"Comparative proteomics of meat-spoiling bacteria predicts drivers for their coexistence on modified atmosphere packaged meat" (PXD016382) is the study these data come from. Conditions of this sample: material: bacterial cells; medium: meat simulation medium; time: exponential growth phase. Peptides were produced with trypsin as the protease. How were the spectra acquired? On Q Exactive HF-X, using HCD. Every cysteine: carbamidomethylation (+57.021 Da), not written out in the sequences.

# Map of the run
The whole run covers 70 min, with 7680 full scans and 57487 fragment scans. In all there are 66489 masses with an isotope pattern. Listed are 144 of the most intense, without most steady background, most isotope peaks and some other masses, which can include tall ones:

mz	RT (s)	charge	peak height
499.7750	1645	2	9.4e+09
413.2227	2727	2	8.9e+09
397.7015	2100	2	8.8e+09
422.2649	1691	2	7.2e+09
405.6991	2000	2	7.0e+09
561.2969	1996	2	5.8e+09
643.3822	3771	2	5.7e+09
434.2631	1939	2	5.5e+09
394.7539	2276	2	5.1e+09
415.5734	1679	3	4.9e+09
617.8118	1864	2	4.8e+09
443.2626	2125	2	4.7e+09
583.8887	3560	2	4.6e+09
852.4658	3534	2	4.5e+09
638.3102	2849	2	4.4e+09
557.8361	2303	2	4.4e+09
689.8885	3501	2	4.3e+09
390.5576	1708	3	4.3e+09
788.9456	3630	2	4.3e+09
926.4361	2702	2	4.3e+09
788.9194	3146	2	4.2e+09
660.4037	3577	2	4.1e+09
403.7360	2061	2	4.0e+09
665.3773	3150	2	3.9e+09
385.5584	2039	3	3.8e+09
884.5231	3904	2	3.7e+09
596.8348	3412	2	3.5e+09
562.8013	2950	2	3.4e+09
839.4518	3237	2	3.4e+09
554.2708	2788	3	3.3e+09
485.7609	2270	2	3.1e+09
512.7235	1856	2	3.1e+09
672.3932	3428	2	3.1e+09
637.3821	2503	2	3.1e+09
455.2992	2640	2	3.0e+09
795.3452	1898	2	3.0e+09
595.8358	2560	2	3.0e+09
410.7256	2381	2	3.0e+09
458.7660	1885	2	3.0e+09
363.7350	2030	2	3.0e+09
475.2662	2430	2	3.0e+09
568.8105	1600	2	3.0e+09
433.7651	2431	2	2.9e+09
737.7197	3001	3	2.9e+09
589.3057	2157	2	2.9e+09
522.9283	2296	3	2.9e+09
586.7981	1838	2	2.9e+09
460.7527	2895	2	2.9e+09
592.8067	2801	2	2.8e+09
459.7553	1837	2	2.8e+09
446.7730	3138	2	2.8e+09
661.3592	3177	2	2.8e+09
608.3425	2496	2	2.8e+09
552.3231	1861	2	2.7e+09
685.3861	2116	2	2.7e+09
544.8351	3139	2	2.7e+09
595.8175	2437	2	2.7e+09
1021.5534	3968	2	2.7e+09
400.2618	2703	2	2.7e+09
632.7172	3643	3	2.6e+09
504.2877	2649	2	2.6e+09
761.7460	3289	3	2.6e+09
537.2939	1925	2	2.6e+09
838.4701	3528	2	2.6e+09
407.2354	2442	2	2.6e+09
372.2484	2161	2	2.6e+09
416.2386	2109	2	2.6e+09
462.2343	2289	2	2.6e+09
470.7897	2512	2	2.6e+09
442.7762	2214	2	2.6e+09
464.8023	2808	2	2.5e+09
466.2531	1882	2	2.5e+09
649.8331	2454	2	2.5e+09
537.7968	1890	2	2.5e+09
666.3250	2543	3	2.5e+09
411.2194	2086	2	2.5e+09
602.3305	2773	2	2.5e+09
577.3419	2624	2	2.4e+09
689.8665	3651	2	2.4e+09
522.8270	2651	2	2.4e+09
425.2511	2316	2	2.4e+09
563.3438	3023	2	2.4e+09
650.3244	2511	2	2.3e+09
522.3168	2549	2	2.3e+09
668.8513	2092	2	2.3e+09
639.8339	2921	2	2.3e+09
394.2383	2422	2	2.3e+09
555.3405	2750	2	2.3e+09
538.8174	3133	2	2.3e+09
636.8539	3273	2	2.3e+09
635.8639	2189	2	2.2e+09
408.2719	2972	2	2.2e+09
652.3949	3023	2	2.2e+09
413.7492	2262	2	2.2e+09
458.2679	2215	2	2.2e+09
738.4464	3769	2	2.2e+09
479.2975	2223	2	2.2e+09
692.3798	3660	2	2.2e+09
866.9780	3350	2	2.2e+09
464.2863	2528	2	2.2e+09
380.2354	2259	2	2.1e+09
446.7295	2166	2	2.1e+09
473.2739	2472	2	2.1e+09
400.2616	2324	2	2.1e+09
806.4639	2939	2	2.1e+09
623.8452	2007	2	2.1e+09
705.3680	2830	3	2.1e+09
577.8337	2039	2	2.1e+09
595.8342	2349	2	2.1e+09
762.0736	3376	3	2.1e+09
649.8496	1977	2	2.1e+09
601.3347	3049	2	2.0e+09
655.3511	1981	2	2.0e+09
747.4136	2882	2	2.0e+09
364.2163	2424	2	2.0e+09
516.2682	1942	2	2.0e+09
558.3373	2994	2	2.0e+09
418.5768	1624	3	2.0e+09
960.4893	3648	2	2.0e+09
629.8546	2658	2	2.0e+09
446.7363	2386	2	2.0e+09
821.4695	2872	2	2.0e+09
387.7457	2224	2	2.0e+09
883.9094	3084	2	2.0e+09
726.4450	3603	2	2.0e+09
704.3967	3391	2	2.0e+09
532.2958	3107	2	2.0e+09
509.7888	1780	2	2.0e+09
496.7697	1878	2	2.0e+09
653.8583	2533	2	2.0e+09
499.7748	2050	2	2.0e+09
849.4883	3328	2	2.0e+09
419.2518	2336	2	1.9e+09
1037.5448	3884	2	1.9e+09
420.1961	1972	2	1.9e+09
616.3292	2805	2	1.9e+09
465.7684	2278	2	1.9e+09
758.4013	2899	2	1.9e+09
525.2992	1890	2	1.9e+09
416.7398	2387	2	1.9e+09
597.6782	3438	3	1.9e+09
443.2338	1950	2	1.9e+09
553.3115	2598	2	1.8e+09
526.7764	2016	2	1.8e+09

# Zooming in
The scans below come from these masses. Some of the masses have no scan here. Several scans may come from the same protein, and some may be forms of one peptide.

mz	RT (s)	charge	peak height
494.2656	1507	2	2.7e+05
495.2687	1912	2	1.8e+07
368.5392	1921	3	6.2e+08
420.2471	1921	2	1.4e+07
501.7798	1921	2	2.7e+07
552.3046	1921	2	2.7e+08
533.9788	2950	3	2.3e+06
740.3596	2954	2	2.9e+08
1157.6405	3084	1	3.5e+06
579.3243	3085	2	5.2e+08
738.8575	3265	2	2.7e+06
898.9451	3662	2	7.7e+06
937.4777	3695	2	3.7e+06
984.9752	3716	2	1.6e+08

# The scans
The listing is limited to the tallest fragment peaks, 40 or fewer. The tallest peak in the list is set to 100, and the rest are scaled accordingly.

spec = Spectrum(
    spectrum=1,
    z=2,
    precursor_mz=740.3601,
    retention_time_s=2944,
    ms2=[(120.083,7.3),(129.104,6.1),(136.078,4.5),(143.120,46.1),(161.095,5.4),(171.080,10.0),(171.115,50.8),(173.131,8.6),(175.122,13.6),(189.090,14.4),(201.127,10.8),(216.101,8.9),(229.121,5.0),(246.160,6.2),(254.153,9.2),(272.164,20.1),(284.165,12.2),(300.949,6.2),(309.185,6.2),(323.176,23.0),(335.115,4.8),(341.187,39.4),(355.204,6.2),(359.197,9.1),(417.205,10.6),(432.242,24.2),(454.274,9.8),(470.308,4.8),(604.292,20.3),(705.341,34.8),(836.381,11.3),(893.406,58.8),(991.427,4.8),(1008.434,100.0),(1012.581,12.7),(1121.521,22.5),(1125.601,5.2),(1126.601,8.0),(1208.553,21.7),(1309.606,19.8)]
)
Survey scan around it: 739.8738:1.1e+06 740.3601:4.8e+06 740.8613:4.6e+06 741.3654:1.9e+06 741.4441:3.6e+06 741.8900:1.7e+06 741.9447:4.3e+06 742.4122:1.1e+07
Matched peaks: 143.120 is a2, 161.095 is int(TS-CO), 171.080 is int(TS-H2O), 171.115 is b2, 173.131 is int(VT-CO), 175.122 is y1, 189.090 is int(TS), 201.127 is int(VT), 229.121 is int(ID), 246.160 is y2, 254.153 is b3-H2O, 272.164 is b3, 341.187 is b4-H2O, 359.197 is b4, 417.205 is int(TSID), 432.242 is y3, 454.274 is b5-H2O, 604.292 is y5, 705.341 is y6, 836.381 is y7, 893.406 is y8, 1008.434 is y9, 1121.521 is y10, 1208.553 is y11, 1309.606 is y12
Candidate: AVTSIDGMTGDWAR
Confidence in the match: 0.99

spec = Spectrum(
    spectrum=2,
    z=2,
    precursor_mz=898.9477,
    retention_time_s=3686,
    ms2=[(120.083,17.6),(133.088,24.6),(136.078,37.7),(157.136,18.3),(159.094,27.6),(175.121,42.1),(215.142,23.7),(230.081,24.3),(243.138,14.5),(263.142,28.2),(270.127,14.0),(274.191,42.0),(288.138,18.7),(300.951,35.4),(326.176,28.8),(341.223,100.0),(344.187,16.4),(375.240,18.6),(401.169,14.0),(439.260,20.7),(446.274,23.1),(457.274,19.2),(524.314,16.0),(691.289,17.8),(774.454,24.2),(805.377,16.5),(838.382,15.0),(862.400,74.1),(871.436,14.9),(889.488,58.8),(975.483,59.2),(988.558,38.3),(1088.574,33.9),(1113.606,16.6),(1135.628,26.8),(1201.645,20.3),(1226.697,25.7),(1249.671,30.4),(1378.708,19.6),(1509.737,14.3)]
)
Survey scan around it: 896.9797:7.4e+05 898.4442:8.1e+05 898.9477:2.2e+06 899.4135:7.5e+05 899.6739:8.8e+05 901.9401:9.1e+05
Matched peaks: 120.083 is Imm-F, 159.094 is Imm-W, 175.121 is y1, 270.127 is b2-H2O, 288.138 is b2, 375.240 is y3, 401.169 is b3-H2O, 446.274 is y4, 774.454 is y7, 889.488 is y8, 988.558 is y9, 1135.628 is y10, 1249.671 is y11, 1378.708 is y12, 1509.737 is y13
Candidate: WTMENFVDSQIASIR
Confidence in the match: 0.99

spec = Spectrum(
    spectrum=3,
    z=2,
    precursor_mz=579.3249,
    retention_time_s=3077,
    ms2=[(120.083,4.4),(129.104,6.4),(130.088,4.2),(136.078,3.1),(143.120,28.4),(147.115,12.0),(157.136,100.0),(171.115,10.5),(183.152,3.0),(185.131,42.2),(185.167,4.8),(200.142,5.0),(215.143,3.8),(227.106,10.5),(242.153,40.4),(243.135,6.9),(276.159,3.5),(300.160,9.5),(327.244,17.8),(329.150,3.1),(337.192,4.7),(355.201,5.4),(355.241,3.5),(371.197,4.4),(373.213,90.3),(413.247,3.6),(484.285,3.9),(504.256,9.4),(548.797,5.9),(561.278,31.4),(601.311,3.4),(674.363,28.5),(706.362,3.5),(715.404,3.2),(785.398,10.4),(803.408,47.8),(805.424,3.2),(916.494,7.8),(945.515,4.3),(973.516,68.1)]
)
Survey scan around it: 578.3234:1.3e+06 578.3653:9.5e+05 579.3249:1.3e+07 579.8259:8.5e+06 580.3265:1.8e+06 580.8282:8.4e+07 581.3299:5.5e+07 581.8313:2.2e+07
Matched peaks: 129.104 is y1-H2O, 130.088 is y1-NH3, 143.120 is int(LG-CO), 147.115 is y1, 157.136 is a2, 171.115 is int(LG), 185.131 is b2, 227.106 is int(PE), 242.153 is b3, 276.159 is y2, 300.160 is int(GIE), 327.244 is a4, 355.201 is y3-H2O, 355.241 is b4, 373.213 is y3, 413.247 is int(LGIE), 484.285 is b5, 504.256 is y4, 561.278 is y5, 674.363 is y6, 785.398 is y7-H2O, 803.408 is y7, 916.494 is y8, 973.516 is y9
Candidate: ALGIELGMPEK
Confidence in the match: 0.99

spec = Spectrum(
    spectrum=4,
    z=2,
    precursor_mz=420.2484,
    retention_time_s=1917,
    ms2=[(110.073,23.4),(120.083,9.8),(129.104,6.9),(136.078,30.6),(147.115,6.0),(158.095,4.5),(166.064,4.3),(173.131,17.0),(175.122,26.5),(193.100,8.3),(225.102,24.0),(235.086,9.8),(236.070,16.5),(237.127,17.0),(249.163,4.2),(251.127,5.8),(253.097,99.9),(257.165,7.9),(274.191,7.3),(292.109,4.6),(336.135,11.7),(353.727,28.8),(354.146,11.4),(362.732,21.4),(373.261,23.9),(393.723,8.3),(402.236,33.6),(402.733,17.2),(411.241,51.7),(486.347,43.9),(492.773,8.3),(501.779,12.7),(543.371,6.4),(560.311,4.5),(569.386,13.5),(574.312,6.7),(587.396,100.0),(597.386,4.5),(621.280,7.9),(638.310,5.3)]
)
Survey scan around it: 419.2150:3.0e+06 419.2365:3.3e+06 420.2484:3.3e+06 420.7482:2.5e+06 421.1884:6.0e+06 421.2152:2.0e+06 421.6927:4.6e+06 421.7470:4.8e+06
Matched peaks: 110.073 is Imm-H, 158.095 is y1-NH3, 175.122 is y1, 225.102 is a2, 235.086 is b2-H2O, 253.097 is b2, 257.165 is y2-NH3, 274.191 is y2, 336.135 is b3-H2O, 353.727 is y6-H2O++, 354.146 is b3, 362.732 is y6++, 373.261 is y3, 411.241 is parent-H2O++, 486.347 is y4, 569.386 is y5-H2O, 587.396 is y5
Candidate: DHTIVVR
Confidence in the match: 0.99

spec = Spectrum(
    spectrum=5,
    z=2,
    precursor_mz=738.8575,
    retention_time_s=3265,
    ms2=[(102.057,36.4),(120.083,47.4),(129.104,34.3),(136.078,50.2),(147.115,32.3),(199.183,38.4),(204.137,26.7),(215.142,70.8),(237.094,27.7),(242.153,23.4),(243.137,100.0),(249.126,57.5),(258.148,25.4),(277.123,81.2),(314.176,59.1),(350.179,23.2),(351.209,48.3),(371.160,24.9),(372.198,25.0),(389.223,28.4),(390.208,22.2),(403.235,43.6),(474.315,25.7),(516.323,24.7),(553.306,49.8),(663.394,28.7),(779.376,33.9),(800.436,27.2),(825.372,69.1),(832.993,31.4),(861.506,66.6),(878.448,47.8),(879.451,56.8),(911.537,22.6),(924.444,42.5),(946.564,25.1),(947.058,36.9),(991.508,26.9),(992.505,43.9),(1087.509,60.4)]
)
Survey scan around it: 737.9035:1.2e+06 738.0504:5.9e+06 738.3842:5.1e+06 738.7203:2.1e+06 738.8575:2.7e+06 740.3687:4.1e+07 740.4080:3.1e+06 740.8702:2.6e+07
Matched peaks: 102.057 is a1, 120.083 is Imm-F, 129.104 is y1-H2O, 136.078 is Imm-Y, 147.115 is y1, 249.126 is a2, 277.123 is b2, 372.198 is b3-H2O, 390.208 is b3, 825.372 is y7, 924.444 is y8, 1087.509 is y9
Candidate: EFIYVFDDEATK
Confidence in the match: 0.90

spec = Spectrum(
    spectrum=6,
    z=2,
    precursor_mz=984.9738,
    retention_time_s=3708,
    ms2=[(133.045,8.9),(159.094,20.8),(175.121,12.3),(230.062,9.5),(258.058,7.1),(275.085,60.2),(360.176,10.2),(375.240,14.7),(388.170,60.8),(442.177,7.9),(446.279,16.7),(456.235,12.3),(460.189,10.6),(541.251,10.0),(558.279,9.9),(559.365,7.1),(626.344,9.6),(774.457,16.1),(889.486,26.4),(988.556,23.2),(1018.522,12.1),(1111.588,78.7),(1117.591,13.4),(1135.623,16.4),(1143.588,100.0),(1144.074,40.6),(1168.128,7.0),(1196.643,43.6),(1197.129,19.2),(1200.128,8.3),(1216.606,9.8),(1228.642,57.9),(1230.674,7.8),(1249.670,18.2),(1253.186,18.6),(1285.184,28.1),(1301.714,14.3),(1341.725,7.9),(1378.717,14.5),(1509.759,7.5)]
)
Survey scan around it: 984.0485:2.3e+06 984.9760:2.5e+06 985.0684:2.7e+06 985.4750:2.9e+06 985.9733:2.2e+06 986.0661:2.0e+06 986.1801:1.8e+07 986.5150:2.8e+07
Compared with scan 2, this peptide measures about 172.05 Da heavier. Shared peaks include that scan's y4, y7, y8, y9, y10, y11, y12 and y13. Shifted by that mass: scan 2's b2 to 460.189 (b4 here).
Matched peaks: 159.094 is Imm-W, 175.121 is y1, 375.240 is y3, 442.177 is b4-H2O, 446.279 is y4, 460.189 is b4, 559.365 is y5, 774.457 is y7, 889.486 is y8, 988.556 is y9, 1135.623 is y10, 1249.670 is y11, 1378.717 is y12, 1509.759 is y13
Candidate: GDWTMENFVDSQIASIR
Confidence in the match: 0.99

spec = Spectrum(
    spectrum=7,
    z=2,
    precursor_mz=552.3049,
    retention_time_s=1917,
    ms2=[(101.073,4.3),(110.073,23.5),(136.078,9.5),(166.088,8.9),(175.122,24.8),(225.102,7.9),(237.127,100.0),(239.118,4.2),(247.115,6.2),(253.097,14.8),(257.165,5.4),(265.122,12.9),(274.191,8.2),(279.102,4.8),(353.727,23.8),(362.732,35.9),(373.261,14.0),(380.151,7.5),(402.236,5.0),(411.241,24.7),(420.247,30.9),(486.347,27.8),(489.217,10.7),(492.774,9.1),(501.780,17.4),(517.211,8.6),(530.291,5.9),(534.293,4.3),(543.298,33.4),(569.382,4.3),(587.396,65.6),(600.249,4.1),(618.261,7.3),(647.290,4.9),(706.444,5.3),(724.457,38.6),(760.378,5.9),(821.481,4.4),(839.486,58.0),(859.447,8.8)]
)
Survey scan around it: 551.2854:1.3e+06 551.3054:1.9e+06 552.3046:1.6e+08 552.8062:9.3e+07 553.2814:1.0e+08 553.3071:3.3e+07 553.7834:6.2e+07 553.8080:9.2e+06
Against scan 4, this peptide measures about 264.11 Da heavier. The two peak together, so the shorter may have broken off the longer in the ion source. Recurring here: that scan's y1, y2, y3, y4, y5 and y6++. Shifted by that mass: that scan's b2 to 517.211 (b4 here), b3 to 618.261 (b5 here).
Matched peaks: 110.073 is Imm-H, 136.078 is Imm-Y, 175.122 is y1, 225.102 is int(DH-CO), 237.127 is a2, 239.118 is int(HT), 247.115 is b2-H2O, 253.097 is int(DH), 257.165 is y2-NH3, 265.122 is b2, 274.191 is y2, 279.102 is int(YD), 353.727 is y6-H2O++, 362.732 is y6++, 373.261 is y3, 380.151 is b3, 411.241 is y7-H2O++, 420.247 is y7++, 486.347 is y4, 489.217 is a4, 492.774 is y8-H2O++, 501.780 is y8++, 517.211 is b4, 543.298 is parent-H2O++, 569.382 is y5-H2O, 587.396 is y5, 600.249 is b5-H2O, 618.261 is b5, 706.444 is y6-H2O, 724.457 is y6, 821.481 is y7-H2O, 839.486 is y7
Candidate: TYDHTIVVR
Confidence in the match: 0.99

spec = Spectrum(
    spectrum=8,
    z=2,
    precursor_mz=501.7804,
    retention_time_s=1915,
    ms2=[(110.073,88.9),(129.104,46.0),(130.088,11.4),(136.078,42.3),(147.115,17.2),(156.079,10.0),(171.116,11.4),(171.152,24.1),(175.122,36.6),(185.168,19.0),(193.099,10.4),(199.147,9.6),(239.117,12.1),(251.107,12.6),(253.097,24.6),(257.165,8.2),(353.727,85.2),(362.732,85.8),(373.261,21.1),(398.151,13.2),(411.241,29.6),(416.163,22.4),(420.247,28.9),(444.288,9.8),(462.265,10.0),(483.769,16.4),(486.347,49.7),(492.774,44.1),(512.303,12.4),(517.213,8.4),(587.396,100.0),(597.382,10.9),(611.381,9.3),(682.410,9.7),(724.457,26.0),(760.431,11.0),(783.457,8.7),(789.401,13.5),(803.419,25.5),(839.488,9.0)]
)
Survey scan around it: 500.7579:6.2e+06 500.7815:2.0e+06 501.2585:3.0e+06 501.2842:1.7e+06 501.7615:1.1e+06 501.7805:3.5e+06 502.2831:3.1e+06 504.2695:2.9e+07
Compared with scan 7, this peptide measures about 101.05 Da lighter. The two peak together, so the shorter may have broken off the longer in the ion source. The peaks in common include scan 7's y1, y3, y4, y5, y6, y6++, y7 and y7++. Moved by the same mass: that scan's b4 to 416.163 (b3 here), b5 to 517.213 (b4 here).
Matched peaks: 110.073 is Imm-H, 136.078 is Imm-Y, 171.152 is int(VV-CO), 175.122 is y1, 199.147 is int(VV), 239.117 is int(HT), 251.107 is a2, 253.097 is int(DH), 257.165 is y2-NH3, 353.727 is y6-H2O++, 362.732 is y6++, 373.261 is y3, 398.151 is b3-H2O, 411.241 is y7-H2O++, 416.163 is b3, 420.247 is y7++, 486.347 is y4, 492.774 is parent-H2O++, 517.213 is b4, 587.396 is y5, 724.457 is y6, 839.488 is y7
Candidate: YDHTIVVR
Confidence in the match: 0.99

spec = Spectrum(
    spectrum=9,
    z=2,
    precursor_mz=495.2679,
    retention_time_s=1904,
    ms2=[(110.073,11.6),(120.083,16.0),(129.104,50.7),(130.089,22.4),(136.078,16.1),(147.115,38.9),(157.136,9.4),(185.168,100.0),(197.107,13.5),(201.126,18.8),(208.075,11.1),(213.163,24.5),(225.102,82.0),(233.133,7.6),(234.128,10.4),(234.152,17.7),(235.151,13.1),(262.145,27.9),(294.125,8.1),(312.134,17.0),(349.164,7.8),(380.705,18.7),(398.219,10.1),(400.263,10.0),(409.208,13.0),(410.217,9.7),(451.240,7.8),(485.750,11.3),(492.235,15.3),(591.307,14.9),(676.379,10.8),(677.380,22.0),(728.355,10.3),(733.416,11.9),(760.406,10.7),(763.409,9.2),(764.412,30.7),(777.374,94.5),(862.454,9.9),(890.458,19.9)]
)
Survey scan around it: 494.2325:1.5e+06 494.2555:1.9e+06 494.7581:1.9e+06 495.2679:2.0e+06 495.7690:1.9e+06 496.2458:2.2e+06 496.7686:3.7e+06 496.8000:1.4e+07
Matched peaks: 129.104 is y1-H2O, 130.089 is y1-NH3, 147.115 is y1, 185.168 is a2, 201.126 is int(VT), 213.163 is b2, 262.145 is y2, 492.235 is y4, 591.307 is y5, 777.374 is y7, 890.458 is y8
Candidate: VLGEVTEDK
Confidence in the match: 0.99

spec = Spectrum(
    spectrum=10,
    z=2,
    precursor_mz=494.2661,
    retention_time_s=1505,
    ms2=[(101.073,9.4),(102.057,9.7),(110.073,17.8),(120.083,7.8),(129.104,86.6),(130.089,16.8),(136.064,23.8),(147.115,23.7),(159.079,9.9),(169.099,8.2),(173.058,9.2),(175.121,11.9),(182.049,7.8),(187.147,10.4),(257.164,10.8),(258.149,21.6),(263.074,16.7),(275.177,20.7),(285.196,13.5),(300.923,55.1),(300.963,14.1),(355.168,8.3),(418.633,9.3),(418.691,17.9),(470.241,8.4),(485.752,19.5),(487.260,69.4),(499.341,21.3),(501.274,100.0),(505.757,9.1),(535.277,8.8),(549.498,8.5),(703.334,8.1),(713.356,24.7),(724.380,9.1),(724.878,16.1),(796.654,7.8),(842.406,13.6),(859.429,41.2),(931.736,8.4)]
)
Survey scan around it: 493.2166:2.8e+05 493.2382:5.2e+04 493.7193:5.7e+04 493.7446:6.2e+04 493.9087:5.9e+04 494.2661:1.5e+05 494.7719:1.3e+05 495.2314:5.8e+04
Matched peaks: 101.073 is Imm-Q, 102.057 is Imm-E, 129.104 is y1-H2O, 130.089 is y1-NH3, 147.115 is y1, 169.099 is b2-NH3, 257.164 is y2-H2O, 258.149 is y2-NH3, 275.177 is y2, 285.196 is b3, 355.168 is int(PEQ), 485.752 is parent-NH3++, 487.260 is b5, 501.274 is y4, 703.334 is y6, 713.356 is b7, 842.406 is y8-NH3, 859.429 is y8
Candidate: KGVSDPEQK
Confidence in the match: 0.99

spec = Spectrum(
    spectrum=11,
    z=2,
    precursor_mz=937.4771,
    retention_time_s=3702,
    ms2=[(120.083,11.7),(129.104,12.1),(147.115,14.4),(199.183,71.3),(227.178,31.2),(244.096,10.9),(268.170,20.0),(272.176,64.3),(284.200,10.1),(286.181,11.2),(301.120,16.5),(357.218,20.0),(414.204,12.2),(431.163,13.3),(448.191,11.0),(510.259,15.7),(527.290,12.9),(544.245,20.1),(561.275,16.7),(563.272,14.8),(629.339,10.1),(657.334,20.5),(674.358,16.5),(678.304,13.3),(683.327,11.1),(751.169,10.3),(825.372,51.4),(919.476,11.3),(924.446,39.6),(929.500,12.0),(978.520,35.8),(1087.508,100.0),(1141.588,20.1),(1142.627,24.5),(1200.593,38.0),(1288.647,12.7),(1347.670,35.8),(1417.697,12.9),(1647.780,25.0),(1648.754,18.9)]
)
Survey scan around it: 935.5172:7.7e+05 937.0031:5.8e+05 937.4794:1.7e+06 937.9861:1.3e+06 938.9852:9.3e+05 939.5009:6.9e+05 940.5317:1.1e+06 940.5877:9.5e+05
Relative to scan 5, this peptide measures about 397.24 Da heavier. Shared peaks include scan 5's y1, y7, y8 and y9. Shifted by that mass: scan 5's b2 to 674.358 (b6 here).
Matched peaks: 120.083 is Imm-F, 129.104 is y1-H2O, 147.115 is y1, 199.183 is a2, 227.178 is b2, 244.096 is int(NE), 284.200 is b3, 301.120 is int(GNE), 414.204 is int(IGNE), 448.191 is int(GNEF), 510.259 is b5-NH3, 527.290 is b5, 563.272 is y5, 657.334 is b6-NH3, 674.358 is b6, 678.304 is y6, 825.372 is y7, 924.446 is y8, 1087.508 is y9, 1200.593 is y10, 1347.670 is y11, 1647.780 is y14
Candidate: IIGNEFIYVFDDEATK
Confidence in the match: 0.99

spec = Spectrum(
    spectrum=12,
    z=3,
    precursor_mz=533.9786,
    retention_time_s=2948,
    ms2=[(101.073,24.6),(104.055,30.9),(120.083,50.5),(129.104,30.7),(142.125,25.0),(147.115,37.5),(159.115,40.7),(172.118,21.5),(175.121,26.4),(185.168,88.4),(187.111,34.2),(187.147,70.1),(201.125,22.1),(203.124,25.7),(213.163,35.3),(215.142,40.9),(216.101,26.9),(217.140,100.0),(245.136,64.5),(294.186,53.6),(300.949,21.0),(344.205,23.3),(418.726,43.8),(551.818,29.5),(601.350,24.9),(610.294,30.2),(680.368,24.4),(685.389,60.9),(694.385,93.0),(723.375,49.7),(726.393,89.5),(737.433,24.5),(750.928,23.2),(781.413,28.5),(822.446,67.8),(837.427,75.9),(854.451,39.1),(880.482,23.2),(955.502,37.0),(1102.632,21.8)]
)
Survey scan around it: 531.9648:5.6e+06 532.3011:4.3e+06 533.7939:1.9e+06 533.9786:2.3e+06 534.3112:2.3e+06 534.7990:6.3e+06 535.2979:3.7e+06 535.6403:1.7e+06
Matched peaks: 175.121 is y1, 185.168 is a2, 213.163 is b2, 551.818 is y9++, 601.350 is y10++, 694.385 is y12++, 750.928 is y13++, 1102.632 is y9
Candidate: VLGEVTEDKLEIVR
Confidence in the match: 0.90
Probably co-isolated: MLVIDGGFSK/2 at m/z 533.79, with 147.115 is y1, 245.136 is b2, 344.205 is b3, 610.294 is y6, 723.375 is y7, 822.446 is y8

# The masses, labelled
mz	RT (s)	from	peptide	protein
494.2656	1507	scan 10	KGVSDPEQK	guaA
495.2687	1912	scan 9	VLGEVTEDK	guaA
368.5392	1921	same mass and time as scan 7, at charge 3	TYDHTIVVR	guaA
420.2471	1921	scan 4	DHTIVVR	guaA
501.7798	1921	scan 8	YDHTIVVR	guaA
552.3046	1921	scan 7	TYDHTIVVR	guaA
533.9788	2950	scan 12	VLGEVTEDKLEIVR	guaA
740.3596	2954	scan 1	AVTSIDGMTGDWAR	guaA
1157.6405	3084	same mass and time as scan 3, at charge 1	ALGIELGMPEK	guaA
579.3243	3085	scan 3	ALGIELGMPEK	guaA
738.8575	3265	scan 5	EFIYVFDDEATK	guaA
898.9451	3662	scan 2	WTMENFVDSQIASIR	guaA
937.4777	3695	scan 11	IIGNEFIYVFDDEATK	guaA
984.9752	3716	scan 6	GDWTMENFVDSQIASIR	guaA

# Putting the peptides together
- Scans 1, 2, 3, 4, 5, 6, 7, 8, 9, 10, 11 and 12: 12 peptides of GMP synthase [glutamine-hydrolyzing] (guaA, A0A1D2LS55). These scans cover residues 195-211, 288-296, 299-314, 372-382, 398-411 and 451-473 of its 511 residues.